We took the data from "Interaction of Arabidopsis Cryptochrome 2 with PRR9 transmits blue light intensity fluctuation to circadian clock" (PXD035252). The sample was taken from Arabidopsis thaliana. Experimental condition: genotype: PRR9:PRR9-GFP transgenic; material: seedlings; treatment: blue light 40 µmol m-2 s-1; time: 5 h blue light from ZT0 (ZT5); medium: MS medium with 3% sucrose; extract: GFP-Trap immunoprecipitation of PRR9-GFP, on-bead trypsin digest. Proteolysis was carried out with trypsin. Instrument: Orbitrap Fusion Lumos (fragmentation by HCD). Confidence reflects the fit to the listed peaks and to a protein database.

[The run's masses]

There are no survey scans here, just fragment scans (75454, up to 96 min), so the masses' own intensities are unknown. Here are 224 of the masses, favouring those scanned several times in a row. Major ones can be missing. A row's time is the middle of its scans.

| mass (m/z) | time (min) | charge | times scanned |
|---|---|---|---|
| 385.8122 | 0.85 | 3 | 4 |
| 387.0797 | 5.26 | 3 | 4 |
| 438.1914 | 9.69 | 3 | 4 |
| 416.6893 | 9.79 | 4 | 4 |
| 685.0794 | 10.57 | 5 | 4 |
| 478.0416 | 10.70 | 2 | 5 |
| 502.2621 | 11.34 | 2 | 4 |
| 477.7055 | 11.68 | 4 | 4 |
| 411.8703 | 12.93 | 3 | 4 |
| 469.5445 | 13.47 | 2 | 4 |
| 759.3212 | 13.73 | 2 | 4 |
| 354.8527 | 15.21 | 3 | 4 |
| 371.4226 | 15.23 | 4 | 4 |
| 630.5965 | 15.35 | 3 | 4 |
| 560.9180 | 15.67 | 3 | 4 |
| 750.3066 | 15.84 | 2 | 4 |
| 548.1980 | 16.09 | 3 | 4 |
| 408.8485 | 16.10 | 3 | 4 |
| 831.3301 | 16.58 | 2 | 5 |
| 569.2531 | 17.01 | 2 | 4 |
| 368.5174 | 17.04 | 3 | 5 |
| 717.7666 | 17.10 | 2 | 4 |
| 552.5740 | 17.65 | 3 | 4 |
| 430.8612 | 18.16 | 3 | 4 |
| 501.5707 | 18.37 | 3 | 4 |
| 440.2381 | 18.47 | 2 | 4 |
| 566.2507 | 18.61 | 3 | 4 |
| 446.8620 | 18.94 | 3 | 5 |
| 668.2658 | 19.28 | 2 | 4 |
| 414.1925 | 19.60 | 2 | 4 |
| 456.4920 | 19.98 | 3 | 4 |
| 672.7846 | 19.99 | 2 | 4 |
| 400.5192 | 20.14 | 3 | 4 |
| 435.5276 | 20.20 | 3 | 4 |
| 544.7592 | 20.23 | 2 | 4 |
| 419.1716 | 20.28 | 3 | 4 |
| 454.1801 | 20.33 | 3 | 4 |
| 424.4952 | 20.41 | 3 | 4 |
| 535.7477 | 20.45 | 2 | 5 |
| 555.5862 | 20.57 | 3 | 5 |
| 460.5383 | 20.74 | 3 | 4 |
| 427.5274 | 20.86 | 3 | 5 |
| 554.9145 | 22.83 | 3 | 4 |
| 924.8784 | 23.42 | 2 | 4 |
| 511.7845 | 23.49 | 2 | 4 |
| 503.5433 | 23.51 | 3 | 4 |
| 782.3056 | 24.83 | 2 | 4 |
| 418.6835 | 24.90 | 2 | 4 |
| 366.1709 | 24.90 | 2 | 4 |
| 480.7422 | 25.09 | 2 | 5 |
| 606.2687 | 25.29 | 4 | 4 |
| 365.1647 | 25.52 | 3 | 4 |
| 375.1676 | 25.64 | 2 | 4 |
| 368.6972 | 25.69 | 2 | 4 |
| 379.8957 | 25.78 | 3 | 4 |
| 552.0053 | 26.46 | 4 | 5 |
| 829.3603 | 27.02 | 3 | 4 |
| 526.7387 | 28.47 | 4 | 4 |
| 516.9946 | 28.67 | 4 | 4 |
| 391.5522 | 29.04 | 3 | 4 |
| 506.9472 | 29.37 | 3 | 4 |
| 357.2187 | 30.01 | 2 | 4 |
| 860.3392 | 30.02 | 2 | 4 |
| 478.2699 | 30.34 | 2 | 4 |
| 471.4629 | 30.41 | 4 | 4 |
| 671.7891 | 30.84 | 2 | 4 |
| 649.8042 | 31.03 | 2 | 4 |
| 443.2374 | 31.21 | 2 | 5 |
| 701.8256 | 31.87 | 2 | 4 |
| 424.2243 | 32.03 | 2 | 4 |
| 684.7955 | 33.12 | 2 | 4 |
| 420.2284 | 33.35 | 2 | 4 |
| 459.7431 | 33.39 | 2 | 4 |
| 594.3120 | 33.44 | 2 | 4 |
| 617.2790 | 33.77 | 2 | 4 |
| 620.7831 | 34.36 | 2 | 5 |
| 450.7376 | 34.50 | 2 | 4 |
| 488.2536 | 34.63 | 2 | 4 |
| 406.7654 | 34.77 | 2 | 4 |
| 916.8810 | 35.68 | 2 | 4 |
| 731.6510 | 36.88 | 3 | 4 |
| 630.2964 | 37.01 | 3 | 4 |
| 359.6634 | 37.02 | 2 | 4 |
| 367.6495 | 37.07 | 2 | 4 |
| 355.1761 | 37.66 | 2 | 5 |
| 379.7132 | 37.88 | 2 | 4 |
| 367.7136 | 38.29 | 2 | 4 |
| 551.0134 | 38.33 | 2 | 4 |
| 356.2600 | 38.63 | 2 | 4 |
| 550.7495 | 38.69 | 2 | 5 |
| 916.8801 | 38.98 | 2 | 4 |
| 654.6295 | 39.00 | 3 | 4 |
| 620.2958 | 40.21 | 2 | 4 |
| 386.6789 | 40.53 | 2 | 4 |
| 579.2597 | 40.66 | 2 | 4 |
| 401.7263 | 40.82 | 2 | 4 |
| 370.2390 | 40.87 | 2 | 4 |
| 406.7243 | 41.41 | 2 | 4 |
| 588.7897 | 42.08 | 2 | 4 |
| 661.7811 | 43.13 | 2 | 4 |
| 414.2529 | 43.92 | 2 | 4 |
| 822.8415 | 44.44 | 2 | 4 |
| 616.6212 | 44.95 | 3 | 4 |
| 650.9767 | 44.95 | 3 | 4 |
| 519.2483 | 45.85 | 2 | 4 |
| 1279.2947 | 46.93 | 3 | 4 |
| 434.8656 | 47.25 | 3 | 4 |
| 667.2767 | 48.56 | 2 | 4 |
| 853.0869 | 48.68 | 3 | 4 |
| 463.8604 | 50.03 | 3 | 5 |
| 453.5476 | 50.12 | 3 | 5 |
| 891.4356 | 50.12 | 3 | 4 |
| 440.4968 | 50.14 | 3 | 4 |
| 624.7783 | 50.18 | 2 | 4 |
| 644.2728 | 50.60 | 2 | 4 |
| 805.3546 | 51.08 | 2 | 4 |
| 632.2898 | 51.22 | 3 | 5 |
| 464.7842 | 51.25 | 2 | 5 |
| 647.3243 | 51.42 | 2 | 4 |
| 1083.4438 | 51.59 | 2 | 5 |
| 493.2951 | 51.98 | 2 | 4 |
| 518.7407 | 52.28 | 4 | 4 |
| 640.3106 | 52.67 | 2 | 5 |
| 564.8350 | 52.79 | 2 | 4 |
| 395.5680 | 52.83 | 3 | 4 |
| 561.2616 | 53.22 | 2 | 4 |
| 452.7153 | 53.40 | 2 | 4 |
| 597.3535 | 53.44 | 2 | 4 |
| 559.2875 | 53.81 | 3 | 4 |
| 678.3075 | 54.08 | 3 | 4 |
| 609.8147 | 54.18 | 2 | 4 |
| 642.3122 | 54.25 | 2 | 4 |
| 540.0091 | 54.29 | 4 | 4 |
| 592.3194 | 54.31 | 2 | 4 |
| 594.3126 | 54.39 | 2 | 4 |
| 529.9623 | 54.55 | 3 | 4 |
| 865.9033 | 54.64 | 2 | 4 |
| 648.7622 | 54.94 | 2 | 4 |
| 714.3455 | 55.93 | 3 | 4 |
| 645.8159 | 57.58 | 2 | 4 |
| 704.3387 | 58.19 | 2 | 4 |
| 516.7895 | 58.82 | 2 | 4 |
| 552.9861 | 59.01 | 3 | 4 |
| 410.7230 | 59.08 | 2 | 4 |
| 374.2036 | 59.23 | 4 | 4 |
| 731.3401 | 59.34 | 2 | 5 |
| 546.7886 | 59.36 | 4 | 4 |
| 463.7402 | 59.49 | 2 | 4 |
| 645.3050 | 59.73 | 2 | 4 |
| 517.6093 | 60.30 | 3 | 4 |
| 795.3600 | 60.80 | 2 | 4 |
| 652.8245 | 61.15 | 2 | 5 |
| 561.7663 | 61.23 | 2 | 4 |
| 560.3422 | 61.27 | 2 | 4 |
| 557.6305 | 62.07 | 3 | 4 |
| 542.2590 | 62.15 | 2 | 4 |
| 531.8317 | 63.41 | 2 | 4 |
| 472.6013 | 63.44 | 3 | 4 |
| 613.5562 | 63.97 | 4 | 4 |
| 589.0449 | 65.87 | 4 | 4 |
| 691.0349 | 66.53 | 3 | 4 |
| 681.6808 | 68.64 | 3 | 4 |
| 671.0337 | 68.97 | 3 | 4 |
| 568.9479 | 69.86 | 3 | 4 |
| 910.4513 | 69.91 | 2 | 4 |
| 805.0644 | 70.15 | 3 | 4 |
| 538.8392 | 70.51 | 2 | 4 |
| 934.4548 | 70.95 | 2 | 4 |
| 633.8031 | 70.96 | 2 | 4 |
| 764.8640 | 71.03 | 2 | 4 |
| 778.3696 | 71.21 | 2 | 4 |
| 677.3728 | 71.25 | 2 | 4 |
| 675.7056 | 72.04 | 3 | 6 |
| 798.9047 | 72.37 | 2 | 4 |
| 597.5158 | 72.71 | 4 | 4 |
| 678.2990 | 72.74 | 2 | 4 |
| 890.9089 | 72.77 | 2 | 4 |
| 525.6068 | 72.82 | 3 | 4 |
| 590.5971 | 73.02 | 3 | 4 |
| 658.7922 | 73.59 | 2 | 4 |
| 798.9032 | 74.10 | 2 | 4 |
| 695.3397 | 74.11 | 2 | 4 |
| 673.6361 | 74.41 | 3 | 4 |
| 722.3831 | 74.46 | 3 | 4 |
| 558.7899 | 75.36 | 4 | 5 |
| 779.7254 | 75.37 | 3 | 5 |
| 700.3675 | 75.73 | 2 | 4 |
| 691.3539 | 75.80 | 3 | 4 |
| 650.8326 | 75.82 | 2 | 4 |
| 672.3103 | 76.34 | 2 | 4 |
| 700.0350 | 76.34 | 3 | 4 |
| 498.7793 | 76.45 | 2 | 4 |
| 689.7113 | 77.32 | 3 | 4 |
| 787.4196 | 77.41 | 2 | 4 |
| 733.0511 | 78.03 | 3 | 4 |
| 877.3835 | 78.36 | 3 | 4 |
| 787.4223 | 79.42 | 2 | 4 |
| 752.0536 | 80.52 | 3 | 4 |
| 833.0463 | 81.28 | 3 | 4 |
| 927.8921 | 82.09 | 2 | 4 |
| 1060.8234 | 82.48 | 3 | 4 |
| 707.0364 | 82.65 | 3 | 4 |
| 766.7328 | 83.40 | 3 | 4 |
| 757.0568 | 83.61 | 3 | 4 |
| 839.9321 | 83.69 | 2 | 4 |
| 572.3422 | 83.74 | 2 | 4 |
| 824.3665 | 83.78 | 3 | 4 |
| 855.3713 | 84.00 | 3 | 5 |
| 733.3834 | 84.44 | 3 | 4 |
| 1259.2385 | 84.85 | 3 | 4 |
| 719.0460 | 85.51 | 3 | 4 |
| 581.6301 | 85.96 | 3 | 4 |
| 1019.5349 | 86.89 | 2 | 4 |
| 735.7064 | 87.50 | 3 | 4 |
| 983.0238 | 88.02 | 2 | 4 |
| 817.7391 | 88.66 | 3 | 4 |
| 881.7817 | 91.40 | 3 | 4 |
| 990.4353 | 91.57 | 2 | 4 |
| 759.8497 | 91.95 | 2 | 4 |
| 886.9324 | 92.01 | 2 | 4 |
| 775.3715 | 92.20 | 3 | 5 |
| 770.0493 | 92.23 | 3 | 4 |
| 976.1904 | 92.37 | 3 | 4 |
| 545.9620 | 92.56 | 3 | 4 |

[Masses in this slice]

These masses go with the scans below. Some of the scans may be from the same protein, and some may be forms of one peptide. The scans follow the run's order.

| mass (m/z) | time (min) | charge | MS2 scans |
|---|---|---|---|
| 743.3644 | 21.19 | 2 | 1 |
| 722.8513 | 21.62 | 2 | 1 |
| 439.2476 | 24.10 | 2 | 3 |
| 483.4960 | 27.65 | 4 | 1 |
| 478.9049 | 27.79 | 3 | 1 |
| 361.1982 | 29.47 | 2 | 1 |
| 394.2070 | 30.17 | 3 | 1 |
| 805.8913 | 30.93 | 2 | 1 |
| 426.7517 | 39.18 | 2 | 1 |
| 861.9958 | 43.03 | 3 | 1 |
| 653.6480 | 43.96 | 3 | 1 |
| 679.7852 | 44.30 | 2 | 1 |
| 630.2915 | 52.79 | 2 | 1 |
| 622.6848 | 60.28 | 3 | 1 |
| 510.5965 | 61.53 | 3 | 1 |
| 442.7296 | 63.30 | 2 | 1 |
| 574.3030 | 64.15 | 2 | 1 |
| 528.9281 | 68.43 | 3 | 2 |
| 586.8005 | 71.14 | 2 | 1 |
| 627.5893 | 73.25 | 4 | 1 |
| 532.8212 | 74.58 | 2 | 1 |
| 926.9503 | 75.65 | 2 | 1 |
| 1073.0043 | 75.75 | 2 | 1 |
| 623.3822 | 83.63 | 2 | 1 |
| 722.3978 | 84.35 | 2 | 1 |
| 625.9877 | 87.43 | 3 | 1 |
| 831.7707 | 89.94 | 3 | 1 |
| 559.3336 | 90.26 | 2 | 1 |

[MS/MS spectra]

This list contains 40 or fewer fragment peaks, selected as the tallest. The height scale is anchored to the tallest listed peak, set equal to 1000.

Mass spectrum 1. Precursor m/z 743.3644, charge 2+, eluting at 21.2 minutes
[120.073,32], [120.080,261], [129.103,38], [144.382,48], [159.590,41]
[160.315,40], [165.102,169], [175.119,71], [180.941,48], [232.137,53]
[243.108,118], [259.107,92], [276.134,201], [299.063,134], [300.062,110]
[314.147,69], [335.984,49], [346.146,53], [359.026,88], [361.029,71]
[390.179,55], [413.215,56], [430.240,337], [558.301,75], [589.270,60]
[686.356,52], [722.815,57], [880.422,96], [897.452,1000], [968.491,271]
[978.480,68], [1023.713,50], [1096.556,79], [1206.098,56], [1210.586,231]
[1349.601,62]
Likeliest peptide: FQNQAPNQQPTGR
Probability correct: 0.99
Fragment annotation:
imm(F)	120.080
y1	175.119
y2	232.137
internal QN	243.108
b2-NH3	259.107
b2	276.134
internal NQA	314.147
b3	390.179
y4-NH3	413.215
y4	430.240
y5	558.301
b5	589.270
y6	686.356
y8-NH3	880.422
y8	897.452
y9	968.491
y10	1096.556
y11	1210.586

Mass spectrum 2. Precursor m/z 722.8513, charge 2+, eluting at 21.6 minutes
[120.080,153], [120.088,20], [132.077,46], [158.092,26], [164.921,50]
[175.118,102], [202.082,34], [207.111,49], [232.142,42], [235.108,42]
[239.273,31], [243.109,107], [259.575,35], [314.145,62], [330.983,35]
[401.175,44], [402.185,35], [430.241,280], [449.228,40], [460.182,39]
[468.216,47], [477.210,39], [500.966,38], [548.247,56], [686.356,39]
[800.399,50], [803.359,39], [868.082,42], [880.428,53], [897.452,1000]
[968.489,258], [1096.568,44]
Likeliest peptide: FSNQAPNQQPTGR
Probability correct: 0.99
Fragment annotation:
imm(F)	120.080
y1-NH3	158.092
y1	175.118
internal SN	202.082
a2	207.111
y2	232.142
b2	235.108
internal NQ	243.109
internal NQA	314.145
internal SNQA	401.175
y4	430.241
y8(2+)	449.228
b4-NH3	460.182
b4	477.210
b5	548.247
y6	686.356
y7	800.399
y8-NH3	880.428
y8	897.452
y9	968.489

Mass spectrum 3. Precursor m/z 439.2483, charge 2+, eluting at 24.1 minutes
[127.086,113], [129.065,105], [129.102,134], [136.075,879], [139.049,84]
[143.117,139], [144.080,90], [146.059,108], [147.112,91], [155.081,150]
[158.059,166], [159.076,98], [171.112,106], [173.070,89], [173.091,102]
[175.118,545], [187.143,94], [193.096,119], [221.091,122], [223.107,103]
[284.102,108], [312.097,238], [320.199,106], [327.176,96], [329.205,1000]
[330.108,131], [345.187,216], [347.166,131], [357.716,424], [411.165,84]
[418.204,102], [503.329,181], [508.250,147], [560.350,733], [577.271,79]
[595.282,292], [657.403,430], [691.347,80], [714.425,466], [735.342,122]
Likeliest peptide: YGPGSLKR
Probability correct: 0.99
Fragment annotation:
internal GP-CO	127.086
imm(Y)	136.075
internal GP	155.081
y1	175.118
a2	193.096
b2	221.091
y6-H2O(2+)	320.199
y6(2+)	329.205
y7(2+)	357.716
y4	503.329
y5	560.350
y6	657.403
y7	714.425

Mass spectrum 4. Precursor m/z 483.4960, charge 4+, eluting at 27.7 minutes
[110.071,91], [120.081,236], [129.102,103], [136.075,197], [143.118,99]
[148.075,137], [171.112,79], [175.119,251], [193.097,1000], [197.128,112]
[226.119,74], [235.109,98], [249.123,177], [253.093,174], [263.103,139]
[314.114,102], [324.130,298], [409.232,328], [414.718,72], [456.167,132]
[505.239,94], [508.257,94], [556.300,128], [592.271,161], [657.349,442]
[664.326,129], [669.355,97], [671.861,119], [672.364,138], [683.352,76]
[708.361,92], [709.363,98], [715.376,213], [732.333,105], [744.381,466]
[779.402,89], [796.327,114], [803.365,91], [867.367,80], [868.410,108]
Likeliest peptide: FEPQSPNQHVNPQRPR
Probability correct: 0.80
Lower-ranked matches: another sequence or form (prob. 0.20)
Fragment annotation:
imm(H)	110.071
imm(F)	120.081
y1	175.119
a2	249.123
y11(2+)	671.861
y11(2+) isotope	672.364
y12(2+)	715.376
y13(2+)	779.402

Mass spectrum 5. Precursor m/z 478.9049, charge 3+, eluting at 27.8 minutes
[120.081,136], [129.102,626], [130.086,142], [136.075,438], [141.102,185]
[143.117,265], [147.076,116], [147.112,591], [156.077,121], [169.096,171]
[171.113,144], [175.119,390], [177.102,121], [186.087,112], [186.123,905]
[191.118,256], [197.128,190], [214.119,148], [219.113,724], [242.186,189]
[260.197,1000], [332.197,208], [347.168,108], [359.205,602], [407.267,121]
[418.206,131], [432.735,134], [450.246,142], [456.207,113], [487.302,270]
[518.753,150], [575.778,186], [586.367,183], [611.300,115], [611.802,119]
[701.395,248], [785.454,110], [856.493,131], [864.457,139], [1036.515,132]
Likeliest peptide: NVANGDYDVKPSR
Probability correct: 0.99
Fragment annotation:
imm(Y)	136.075
y1	175.119
a2	186.123
b2	214.119
y3	359.205
y7(2+)	432.735
y4	487.302
y9(2+)	518.753
y10(2+)	575.778
y5	586.367
y11(2+)	611.300
y11(2+) isotope	611.802
y6	701.395
y7	864.457
y9	1036.515

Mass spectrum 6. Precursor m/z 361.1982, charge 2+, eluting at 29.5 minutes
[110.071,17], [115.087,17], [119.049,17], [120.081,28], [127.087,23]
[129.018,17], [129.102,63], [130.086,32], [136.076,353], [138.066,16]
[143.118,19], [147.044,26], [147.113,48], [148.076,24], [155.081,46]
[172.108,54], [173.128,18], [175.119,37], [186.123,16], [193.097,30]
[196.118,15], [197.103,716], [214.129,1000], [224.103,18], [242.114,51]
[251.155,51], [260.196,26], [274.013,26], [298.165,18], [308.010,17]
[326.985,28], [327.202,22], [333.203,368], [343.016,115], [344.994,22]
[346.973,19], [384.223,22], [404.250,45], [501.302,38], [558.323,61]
Against scan 3, the neutral mass is about 156.10 Da lighter. Shifted by that mass, divided by the ion's charge: that scan's y5 to 404.250 (y4 here), y6 to 501.302 (y5 here), y6(2+) to 251.155 (y5(2+) here), y7 to 558.323 (y6 here).
Likeliest peptide: YGPGSLK
Probability correct: 0.99
Fragment annotation:
y1-H2O	129.102
y1-NH3	130.086
imm(Y)	136.076
y1	147.113
a2	193.097
y5(2+)	251.155
y2	260.196
y4	404.250
y5	501.302
y6	558.323

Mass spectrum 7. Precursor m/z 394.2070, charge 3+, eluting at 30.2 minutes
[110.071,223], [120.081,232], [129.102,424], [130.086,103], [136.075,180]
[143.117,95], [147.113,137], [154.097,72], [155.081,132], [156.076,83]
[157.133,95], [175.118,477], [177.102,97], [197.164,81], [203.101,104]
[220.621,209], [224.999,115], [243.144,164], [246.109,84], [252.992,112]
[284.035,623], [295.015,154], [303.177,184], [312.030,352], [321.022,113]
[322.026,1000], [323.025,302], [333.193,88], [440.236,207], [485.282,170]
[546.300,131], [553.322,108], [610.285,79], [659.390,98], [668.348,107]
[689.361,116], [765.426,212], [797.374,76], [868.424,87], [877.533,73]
Likeliest peptide: QALAEDLHQR
Probability correct: 0.99
Fragment annotation:
imm(H)	110.071
y1	175.118
y3(2+)	220.621
y2	303.177
y3	440.236
y4	553.322
b6-H2O	610.285
y5	668.348
y7	868.424

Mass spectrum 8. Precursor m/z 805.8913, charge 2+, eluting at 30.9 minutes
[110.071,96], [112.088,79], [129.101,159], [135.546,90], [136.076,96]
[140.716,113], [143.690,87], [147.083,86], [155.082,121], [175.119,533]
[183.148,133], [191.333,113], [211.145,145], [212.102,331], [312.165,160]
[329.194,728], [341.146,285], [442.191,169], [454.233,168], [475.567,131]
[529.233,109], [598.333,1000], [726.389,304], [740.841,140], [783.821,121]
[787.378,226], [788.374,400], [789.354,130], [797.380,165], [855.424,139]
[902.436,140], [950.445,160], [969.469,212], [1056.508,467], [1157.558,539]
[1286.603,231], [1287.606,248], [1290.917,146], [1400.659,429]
Likeliest peptide: LPNETSNEQPTAPGR
Probability correct: 0.99
Fragment annotation:
imm(R-NH3)	112.088
internal PG	155.082
y1	175.119
a2	183.148
b2	211.145
internal PN	212.102
y3-NH3	312.165
y3	329.194
internal PNE	341.146
internal PNET	442.191
b4	454.233
y6	598.333
y7	726.389
y14-NH3(2+)	740.841
precursor-NH3(2+)	797.380
y8	855.424
y9	969.469
y10	1056.508
y11	1157.558
y12	1286.603
y12 isotope	1287.606
y13	1400.659

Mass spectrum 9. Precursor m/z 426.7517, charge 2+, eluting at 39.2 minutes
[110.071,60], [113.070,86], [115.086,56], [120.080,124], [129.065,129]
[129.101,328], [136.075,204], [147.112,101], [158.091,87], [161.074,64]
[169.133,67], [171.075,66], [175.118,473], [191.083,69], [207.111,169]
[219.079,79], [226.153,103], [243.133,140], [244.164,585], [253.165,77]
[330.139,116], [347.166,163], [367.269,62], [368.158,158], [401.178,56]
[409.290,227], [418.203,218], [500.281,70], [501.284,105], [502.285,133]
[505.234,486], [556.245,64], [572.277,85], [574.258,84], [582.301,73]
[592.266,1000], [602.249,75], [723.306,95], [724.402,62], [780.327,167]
Likeliest peptide: KFGYIPK
Probability correct: 0.95
Fragment annotation:
imm(F)	120.080
y1-H2O	129.101
imm(Y)	136.075
y1	147.112
y2-H2O	226.153
y2	244.164
y6	724.402

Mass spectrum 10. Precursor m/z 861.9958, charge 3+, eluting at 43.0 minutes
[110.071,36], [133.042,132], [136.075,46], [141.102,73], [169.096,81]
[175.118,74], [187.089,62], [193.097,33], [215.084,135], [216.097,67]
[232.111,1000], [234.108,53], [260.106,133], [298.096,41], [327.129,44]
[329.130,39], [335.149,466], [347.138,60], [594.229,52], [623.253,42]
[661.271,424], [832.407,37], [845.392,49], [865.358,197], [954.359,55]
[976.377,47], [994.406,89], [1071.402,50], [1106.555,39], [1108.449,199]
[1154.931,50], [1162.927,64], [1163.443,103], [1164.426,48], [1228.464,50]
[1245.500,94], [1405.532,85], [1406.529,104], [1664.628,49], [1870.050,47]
Likeliest peptide: C[Carbamidomethyl]VSDTNC[Carbamidomethyl]ENVC[Carbamidomethyl]HNEGFPGGDC[Carbamidomethyl]R
Probability correct: 0.99
Fragment annotation:
imm(H)	110.071
a1	133.042
y1	175.118
internal TN	216.097
a2	232.111
b2	260.106
internal C[Carbamidomethyl]H	298.096
internal PGGD	327.129
b3-H2O	329.130
y2	335.149
b3	347.138
y11(2+)	623.253
y6	661.271
y8	865.358
y16(2+)	954.359
y9-H2O	976.377
y9	994.406
y10	1108.449
y20(2+)	1162.927
y11-NH3	1228.464
y11	1245.500
y12	1405.532
y12 isotope	1406.529

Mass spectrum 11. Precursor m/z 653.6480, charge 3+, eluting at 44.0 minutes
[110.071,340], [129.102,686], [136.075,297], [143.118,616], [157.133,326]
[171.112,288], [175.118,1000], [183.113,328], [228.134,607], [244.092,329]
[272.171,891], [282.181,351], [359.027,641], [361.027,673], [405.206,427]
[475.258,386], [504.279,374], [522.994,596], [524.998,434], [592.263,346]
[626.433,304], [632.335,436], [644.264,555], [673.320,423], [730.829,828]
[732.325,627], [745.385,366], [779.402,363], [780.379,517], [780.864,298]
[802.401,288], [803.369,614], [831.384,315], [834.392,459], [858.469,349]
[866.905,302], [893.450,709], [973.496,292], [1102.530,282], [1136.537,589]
Likeliest peptide: AGVATVDDQEDIEKSEPR
Probability correct: 0.99
Fragment annotation:
y1	175.118
b3	228.134
y2	272.171
y11(2+)	673.320
y12(2+)	730.829
y6	745.385
y7	858.469
y8	973.496
y9	1102.530

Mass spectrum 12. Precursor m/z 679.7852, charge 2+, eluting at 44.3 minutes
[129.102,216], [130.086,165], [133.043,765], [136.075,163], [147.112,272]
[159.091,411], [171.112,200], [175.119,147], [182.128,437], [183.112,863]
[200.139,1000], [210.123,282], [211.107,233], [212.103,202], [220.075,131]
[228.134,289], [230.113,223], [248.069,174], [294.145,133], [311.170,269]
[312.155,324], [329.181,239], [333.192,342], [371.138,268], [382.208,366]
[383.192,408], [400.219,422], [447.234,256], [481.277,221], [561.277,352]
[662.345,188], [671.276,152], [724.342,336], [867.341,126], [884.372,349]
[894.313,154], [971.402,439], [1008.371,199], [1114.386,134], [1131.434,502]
Likeliest peptide: QVC[Carbamidomethyl]SC[Carbamidomethyl]YNNWK
Probability correct: 0.99
Fragment annotation:
y1-H2O	129.102
y1-NH3	130.086
imm(C(cam))	133.043
imm(Y)	136.075
y1	147.112
imm(W)	159.091
a2	200.139
b2-H2O	210.123
b2-NH3	211.107
internal C[Carbamidomethyl]S-CO	220.075
b2	228.134
internal C[Carbamidomethyl]S	248.069
y2	333.192
b3-NH3	371.138
y3	447.234
y4	561.277
y5	724.342
y6-NH3	867.341
y6	884.372
b7-H2O	894.313
y7	971.402
b8-H2O	1008.371
y8	1131.434

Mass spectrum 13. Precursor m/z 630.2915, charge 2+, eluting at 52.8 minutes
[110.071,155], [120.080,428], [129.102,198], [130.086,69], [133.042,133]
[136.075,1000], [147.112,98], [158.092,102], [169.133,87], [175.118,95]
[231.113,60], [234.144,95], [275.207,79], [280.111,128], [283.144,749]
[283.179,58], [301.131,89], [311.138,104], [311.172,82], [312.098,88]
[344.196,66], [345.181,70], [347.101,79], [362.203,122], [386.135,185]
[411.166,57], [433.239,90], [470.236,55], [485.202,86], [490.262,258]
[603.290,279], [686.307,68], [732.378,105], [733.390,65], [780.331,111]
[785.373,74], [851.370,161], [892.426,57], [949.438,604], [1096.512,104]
Likeliest peptide: YFGC[Carbamidomethyl]ELGAQSK
Probability correct: 0.99
Fragment annotation:
imm(F)	120.080
y1-H2O	129.102
y1-NH3	130.086
imm(C(cam))	133.042
imm(Y)	136.075
y1	147.112
y2	234.144
a2	283.144
b2	311.138
y3-H2O	344.196
internal GC[Carbamidomethyl]E	347.101
y3	362.203
y4	433.239
y5	490.262
y8	892.426
y9	949.438
y10	1096.512

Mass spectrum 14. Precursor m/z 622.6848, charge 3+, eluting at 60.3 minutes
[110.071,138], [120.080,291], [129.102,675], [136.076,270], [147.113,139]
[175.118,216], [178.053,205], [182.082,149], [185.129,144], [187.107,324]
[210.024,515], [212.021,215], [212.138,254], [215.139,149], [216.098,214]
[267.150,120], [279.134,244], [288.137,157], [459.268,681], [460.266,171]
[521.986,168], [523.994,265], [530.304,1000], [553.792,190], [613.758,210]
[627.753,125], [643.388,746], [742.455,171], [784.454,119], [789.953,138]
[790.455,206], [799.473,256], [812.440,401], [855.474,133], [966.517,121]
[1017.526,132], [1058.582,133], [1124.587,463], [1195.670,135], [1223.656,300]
Likeliest peptide: [Carbamidomethyl]-VMLRPASPGTGVIAGGAVR
Probability correct: 0.75
Lower-ranked matches: another sequence or form (prob. 0.25)
Fragment annotation:
a1	129.102
y1	175.118
internal IA	185.129
internal GTG	216.098
b2	288.137
y5	459.268
y6	530.304
b11-H2O(2+)	553.792
y7	643.388
y8	742.455
y17(2+)	789.953
y17(2+) isotope	790.455
y9	799.473
b7	812.440
y18(2+)	855.474
b9	966.517
b11	1124.587
b12	1223.656

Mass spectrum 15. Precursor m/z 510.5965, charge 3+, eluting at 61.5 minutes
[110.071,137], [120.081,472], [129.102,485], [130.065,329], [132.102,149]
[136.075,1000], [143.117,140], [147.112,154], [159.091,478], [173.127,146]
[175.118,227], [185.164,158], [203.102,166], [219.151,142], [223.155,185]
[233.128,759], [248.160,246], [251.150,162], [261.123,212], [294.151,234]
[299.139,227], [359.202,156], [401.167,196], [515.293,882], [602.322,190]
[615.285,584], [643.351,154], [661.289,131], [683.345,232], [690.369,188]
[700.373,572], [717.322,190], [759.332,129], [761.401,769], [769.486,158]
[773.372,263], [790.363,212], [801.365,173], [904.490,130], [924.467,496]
Likeliest peptide: YYKDFLGQGVRPS
Probability correct: 0.99
Fragment annotation:
imm(F)	120.081
imm(Y)	136.075
y2	203.102
a2	299.139
y3	359.202
y5	515.293
y11(2+)	602.322
y6	643.351
y7-NH3	683.345
y7	700.373
b5	717.322

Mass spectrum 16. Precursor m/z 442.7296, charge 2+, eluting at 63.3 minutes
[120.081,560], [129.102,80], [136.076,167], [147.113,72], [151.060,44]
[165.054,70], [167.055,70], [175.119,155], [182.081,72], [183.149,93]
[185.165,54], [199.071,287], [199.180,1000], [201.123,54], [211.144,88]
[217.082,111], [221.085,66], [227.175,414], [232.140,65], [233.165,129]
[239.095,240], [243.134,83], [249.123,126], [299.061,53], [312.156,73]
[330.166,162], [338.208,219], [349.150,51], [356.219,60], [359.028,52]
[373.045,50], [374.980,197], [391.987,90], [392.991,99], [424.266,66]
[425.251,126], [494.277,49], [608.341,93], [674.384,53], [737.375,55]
Likeliest peptide: FESFNIK
Probability correct: 0.95
Fragment annotation:
imm(F)	120.081
y1-H2O	129.102
y1	147.113
a2	249.123
y5	608.341
y6	737.375

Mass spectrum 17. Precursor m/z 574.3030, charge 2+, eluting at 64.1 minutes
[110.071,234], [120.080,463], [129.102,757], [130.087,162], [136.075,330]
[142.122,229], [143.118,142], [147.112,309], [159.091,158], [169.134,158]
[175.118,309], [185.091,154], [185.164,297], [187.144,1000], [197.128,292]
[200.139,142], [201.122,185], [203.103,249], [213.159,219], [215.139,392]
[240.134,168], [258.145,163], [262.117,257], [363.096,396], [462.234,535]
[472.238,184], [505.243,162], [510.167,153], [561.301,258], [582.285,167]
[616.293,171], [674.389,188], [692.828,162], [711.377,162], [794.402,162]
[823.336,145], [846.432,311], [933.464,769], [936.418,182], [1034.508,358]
Likeliest peptide: LTSGDIVWEK
Probability correct: 0.99
Fragment annotation:
y1-H2O	129.102
y1-NH3	130.087
y1	147.112
imm(W)	159.091
internal IV-CO	185.164
a2	187.144
b2-H2O	197.128
internal IV	213.159
b2	215.139
y2-H2O	258.145
y3	462.234
y4	561.301
y5	674.389
y7	846.432
y8	933.464
y9	1034.508

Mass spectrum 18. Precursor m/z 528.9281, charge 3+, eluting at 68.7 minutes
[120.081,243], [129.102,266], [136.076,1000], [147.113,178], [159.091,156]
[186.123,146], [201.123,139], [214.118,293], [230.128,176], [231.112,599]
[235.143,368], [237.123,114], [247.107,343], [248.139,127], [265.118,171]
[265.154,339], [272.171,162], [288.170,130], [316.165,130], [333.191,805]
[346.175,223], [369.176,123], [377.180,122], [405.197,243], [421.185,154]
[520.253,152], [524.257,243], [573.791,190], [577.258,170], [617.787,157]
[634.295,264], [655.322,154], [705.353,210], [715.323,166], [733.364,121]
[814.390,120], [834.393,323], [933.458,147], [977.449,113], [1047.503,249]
Likeliest peptide: QFYVNVEKEDWK
Probability correct: 0.99
Fragment annotation:
imm(F)	120.081
y1-H2O	129.102
imm(Y)	136.076
y1	147.113
imm(W)	159.091
internal VN-CO	186.123
internal VN	214.118
a2	248.139
y2-NH3	316.165
y2	333.191
internal YVN	377.180
b3-H2O	421.185
b4-H2O	520.253
y8(2+)	524.257
y9(2+)	573.791
y4	577.258
b10-H2O(2+)	617.787
b5-H2O	634.295
y10(2+)	655.322
y5	705.353
b6-H2O	733.364
y6	834.393
y7	933.458
y8	1047.503

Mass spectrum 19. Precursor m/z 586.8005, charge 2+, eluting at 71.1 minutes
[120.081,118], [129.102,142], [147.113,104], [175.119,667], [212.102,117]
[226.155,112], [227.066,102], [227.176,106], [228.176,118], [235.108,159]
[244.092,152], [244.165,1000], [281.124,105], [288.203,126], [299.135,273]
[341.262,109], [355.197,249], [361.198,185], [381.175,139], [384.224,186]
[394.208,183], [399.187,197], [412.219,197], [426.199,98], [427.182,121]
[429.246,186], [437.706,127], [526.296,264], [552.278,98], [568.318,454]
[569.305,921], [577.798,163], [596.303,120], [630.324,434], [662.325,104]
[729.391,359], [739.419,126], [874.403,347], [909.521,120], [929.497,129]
Likeliest peptide: QDSLVAWEPK
Probability correct: 0.99
Fragment annotation:
y1-H2O	129.102
y1	147.113
y2-H2O	226.155
b2-NH3	227.066
b2	244.092
y2	244.165
y3-H2O	355.197
b4-H2O	426.199
b4-NH3	427.182
precursor-H2O(2+)	577.798
b6-H2O	596.303
y5	630.324
y6	729.391

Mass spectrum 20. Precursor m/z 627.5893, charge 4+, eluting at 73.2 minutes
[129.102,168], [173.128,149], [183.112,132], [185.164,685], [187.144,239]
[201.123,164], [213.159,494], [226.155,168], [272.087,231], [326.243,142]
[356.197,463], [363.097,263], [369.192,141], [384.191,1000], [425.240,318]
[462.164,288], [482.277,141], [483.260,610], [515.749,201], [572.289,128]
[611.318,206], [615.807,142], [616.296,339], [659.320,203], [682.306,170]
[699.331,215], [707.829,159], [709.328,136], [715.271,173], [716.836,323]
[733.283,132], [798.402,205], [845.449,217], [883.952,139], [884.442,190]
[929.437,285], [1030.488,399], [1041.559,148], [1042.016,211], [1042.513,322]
Likeliest peptide: VLLVTGSAPKPC[Carbamidomethyl]ENPVGDHYLLK
Probability correct: 0.90
Fragment annotation:
y1-H2O	129.102
a2	185.164
y3(2+)	187.144
b2	213.159
b3	326.243
y7	845.449
y15(2+)	883.952
y19(2+)	1042.016
y19(2+) isotope	1042.513

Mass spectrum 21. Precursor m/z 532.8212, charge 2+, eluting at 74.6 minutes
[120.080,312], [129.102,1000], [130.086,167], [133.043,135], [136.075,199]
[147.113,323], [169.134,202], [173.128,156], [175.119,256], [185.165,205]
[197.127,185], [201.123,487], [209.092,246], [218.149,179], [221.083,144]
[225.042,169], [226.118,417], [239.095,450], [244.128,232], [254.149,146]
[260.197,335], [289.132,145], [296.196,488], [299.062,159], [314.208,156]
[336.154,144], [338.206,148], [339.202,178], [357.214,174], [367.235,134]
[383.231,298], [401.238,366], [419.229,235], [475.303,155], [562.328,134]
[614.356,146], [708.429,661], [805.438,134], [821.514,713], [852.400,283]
Likeliest peptide: DKLTSFILK
Probability correct: 0.99
Fragment annotation:
imm(F)	120.080
y1-H2O	129.102
y1-NH3	130.086
y1	147.113
b2-H2O	226.118
b2	244.128
y2	260.197
internal TSF	336.154
b3-H2O	339.202
b3	357.214
y8(2+)	475.303
y6	708.429
b7	805.438
y7	821.514

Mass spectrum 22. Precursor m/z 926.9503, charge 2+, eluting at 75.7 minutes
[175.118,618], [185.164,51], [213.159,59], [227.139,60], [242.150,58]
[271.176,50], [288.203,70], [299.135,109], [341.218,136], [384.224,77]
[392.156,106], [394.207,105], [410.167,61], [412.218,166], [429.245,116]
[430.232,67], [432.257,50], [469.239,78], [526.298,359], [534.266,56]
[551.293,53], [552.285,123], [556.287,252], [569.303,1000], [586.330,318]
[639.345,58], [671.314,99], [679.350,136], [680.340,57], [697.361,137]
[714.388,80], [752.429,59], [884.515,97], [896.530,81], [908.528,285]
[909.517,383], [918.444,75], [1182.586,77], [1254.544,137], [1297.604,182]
Likeliest peptide: [Acetyl]-ALQNIGASNRDDAFYR
Probability correct: 0.90
Fragment annotation:
y1	175.118
b2	227.139
internal IGA	242.150
b4	469.239
y4	556.287
b6	639.345
y5	671.314
b11	1182.586
y11-NH3	1254.544
b12	1297.604

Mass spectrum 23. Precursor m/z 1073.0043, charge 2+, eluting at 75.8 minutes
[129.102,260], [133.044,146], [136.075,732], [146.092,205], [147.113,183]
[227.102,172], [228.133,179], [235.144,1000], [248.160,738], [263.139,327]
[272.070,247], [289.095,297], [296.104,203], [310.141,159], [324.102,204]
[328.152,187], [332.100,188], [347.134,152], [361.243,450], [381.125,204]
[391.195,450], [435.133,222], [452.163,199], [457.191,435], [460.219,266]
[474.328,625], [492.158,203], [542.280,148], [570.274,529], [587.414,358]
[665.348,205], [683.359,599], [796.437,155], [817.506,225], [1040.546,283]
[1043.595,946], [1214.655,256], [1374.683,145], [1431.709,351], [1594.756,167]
Likeliest peptide: YVQC[Carbamidomethyl]YGC[Carbamidomethyl]GNPETEILITK
Probability correct: 0.65
Lower-ranked matches: YVQC[Carbamidomethyl]YGC[Carbamidomethyl]GNPETEIIITK (prob. 0.30)
The I/L forms fit the peaks equally well.
Fragment annotation under the best match:
y1-H2O	129.102
imm(C(cam))	133.044
imm(Y)	136.075
y1	147.113
internal PE	227.102
internal VQ	228.133
a2	235.144
y2	248.160
b2	263.139
internal QC[Carbamidomethyl]	289.095
internal C[Carbamidomethyl]Y-CO	296.104
internal PET-H2O	310.141
internal C[Carbamidomethyl]Y	324.102
internal PET	328.152
internal C[Carbamidomethyl]GN	332.100
y3	361.243
b3	391.195
internal PETE	457.191
y4	474.328
internal PETEI	570.274
y5	587.414
internal PETEIL	683.359
y7	817.506
y9	1043.595
y11	1214.655
y12	1374.683
y13	1431.709
y14	1594.756

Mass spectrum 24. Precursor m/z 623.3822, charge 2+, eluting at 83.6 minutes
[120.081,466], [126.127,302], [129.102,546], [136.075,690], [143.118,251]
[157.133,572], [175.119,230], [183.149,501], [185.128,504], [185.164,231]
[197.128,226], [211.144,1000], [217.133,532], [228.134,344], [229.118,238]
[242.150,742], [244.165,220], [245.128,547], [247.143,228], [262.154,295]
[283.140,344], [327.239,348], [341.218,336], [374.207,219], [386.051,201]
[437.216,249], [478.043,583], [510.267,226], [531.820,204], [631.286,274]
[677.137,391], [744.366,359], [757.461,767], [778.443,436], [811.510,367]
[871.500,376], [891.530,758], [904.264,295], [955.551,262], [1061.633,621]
Likeliest peptide: LAGLLENFIKK
Probability correct: 0.90
Fragment annotation:
imm(F)	120.081
y1-H2O	129.102
a2	157.133
b2	185.128
b3	242.150
y6	778.443
y7	891.530
y9	1061.633

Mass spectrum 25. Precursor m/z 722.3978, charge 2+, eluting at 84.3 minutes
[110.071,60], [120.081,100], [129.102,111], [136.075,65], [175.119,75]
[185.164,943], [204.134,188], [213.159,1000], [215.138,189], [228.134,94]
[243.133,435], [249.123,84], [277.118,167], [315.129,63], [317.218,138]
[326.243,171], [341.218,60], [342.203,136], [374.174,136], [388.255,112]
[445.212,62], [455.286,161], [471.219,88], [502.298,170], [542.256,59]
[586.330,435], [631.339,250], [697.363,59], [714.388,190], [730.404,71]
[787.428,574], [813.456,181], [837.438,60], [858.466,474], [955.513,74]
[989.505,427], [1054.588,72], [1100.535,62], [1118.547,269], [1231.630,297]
Likeliest peptide: IVLEMAGVENALGK
Probability correct: 0.99
Fragment annotation:
y1-H2O	129.102
a2	185.164
y2	204.134
b2	213.159
internal LE-CO	215.138
internal AGV	228.134
internal LE	243.133
internal ENA	315.129
y3	317.218
b3	326.243
internal VLE	342.203
internal LEM	374.174
y4	388.255
internal LEMA	445.212
b4	455.286
y5	502.298
b5	586.330
y6	631.339
b7	714.388
y7	730.404
y8	787.428
b8	813.456
y9	858.466
y10	989.505
y11-H2O	1100.535
y11	1118.547
y12	1231.630

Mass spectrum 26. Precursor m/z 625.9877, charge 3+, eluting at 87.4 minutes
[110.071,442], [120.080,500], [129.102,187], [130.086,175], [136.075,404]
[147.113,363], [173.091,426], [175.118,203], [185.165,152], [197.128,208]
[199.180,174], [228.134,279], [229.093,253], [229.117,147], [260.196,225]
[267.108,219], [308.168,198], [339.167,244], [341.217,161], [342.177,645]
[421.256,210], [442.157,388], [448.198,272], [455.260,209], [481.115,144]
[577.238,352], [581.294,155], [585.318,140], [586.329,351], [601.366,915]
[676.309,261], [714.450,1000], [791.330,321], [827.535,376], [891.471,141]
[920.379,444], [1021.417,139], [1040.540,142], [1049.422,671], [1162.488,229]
Likeliest peptide: YFHEVDEELINNLIK
Probability correct: 0.99
Fragment annotation:
imm(H)	110.071
imm(F)	120.080
y1-H2O	129.102
y1-NH3	130.086
imm(Y)	136.075
y1	147.113
internal IN	228.134
internal NN	229.093
internal EV	229.117
y2	260.196
internal HE	267.108
internal LIN	341.217
internal INN	342.177
b3	448.198
internal LINN	455.260
b4	577.238
y5	601.366
b5	676.309
y6	714.450
b6	791.330
y7	827.535
b7	920.379
b8	1049.422

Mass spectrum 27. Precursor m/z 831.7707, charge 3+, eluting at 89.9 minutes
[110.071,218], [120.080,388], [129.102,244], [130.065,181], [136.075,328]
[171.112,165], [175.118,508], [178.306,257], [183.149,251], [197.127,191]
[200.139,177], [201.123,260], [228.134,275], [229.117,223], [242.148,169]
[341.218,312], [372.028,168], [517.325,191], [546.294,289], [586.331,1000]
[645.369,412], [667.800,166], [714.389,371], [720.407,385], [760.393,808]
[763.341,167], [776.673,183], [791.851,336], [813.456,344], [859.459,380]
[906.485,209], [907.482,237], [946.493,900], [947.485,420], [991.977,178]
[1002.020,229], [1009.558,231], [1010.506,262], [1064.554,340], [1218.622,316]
Likeliest peptide: DLLQHLWTGPISNASVDVVQGSR as its M+1 isotope
Probability correct: 0.99
Fragment annotation:
imm(H)	110.071
y1	175.118
internal VQ-CO	200.139
a2	201.123
internal VQ	228.134
b2	229.117
internal LQ	242.148
y5	546.294
y6	645.369
b6	720.407
y7	760.393
y8	859.459
b7	906.485
b7 isotope	907.482
y9	946.493
b9	1064.554
y12	1218.622

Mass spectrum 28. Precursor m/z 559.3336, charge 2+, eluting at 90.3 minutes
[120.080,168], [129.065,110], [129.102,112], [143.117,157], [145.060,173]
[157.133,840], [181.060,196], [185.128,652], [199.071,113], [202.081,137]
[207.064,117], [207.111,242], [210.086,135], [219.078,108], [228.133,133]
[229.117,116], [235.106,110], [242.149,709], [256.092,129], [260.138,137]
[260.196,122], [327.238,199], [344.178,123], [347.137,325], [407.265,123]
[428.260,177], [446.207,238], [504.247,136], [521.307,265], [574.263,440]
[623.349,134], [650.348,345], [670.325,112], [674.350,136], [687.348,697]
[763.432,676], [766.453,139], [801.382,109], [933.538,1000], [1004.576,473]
Relative to scan 24, the neutral mass is about 128.10 Da lighter. Shared peaks include that scan's b2 and b3. Moved by the same mass: that scan's y6 to 650.348 (y5 here), y7 to 763.432 (y6 here), y9 to 933.538 (y8 here).
Likeliest peptide: LAGLLENFIK
Probability correct: 0.99
Fragment annotation:
imm(F)	120.080
internal AG	129.065
y1-H2O	129.102
a2	157.133
b2	185.128
b3	242.149
y2	260.196
y3	407.265
internal LENF	504.247
y4	521.307
y5	650.348
y6	763.432
y8	933.538
y9	1004.576

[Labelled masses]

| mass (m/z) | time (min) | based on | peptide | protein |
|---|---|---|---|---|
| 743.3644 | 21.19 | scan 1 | FQNQAPNQQPTGR | IF3-1 |
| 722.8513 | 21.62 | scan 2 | FSNQAPNQQPTGR | IF3-1 |
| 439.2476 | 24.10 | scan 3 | YGPGSLKR | GASA4 |
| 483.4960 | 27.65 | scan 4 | FEPQSPNQHVNPQRPR (uncertain) | IF3-1, if the peptide is right |
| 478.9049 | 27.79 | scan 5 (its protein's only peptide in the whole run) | NVANGDYDVKPSR | SAC4 (rests on one peptide) |
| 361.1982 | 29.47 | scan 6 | YGPGSLK | GASA4 (or a close relative) |
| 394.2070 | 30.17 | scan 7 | QALAEDLHQR | AT3g19120/MVI11_3 (Q9LJL8) |
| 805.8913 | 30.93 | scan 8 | LPNETSNEQPTAPGR | IF3-1 |
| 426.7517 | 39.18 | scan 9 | KFGYIPK | hypothetical protein (A0A7G2E904) |
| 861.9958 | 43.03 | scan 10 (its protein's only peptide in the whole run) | C[Carbamidomethyl]VSDTNC[Carbamidomethyl]ENVC[Carbamidomethyl]HNEGFPGGDC[Carbamidomethyl]R | PDF2.1 (rests on one peptide) |
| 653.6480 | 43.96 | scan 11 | AGVATVDDQEDIEKSEPR | IF3-1 |
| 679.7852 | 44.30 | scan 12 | QVC[Carbamidomethyl]SC[Carbamidomethyl]YNNWK | GASA4 |
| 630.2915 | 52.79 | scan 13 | YFGC[Carbamidomethyl]ELGAQSK | At1g36730 (or a close relative) |
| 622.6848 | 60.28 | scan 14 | [Carbamidomethyl]-VMLRPASPGTGVIAGGAVR (uncertain) | rps5, if the peptide is right |
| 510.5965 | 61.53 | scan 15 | YYKDFLGQGVRPS | BGLU22 |
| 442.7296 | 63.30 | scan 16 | FESFNIK | KCR1 |
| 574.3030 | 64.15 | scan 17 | LTSGDIVWEK | AT3g19120/MVI11_3 (Q9LJL8) |
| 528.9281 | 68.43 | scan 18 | QFYVNVEKEDWK | TIF4A-2 |
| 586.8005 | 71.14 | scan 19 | QDSLVAWEPK | BGLU22 |
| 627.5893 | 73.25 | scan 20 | VLLVTGSAPKPC[Carbamidomethyl]ENPVGDHYLLK | XXT2 (or a close relative) |
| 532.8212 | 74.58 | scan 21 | DKLTSFILK | At1g36730 |
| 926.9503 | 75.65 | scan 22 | [Acetyl]-ALQNIGASNRDDAFYR | At1g36730 |
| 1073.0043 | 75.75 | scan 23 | YVQC[Carbamidomethyl]YGC[Carbamidomethyl]GNPETEILITK (I or L uncertain) | At1g36730 |
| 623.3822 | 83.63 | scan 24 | LAGLLENFIKK | At1g36730 (or a close relative) |
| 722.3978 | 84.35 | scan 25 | IVLEMAGVENALGK | rps5 |
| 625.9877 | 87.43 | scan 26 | YFHEVDEELINNLIK | KCR1 |
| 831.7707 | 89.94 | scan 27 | DLLQHLWTGPISNASVDVVQGSR as its M+1 isotope | TPS1 |
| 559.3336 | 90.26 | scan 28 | LAGLLENFIK | At1g36730 (or a close relative) |

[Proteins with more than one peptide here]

- Scans 1, 2, 8 and 11: 4 peptides of Translation initiation factor IF3-1, mitochondrial (IF3-1, Q6NLP2). These scans cover residues 285-302, 351-363, 458-470 and 489-503 of its 520 residues. Scan 4 may belong here too.
- Scans 3, 6 and 12: 3 peptides of Gibberellin-regulated protein 4 (GASA4, P46690). These scans cover residues 38-45 and 88-97 of its 106 residues. 1 of the peptides could also come from a close relative.
- Scans 7 and 17: 2 peptides of AT3g19120/MVI11_3 (At3g19120, Q9LJL8). These scans cover residues 294-303 and 433-442 of its 446 residues.
- Scans 13, 21, 22, 23, 24 and 28: 6 peptides of Probable eukaryotic translation initiation factor 5-1 (At1g36730, Q9C8F1). These scans cover residues 2-17, 58-68, 87-115 and 136-144 of its 439 residues. 3 of the peptides could also come from a close relative.
- Scans 15 and 19: 2 peptides of Beta-glucosidase 22 (BGLU22, Q9C8Y9). These scans cover residues 366-375 and 505-517 of its 524 residues.
- Scans 16 and 26: 2 peptides of Very-long-chain 3-oxoacyl-CoA reductase 1 (KCR1, Q8L9C4). These scans cover residues 147-161 and 294-300 of its 318 residues.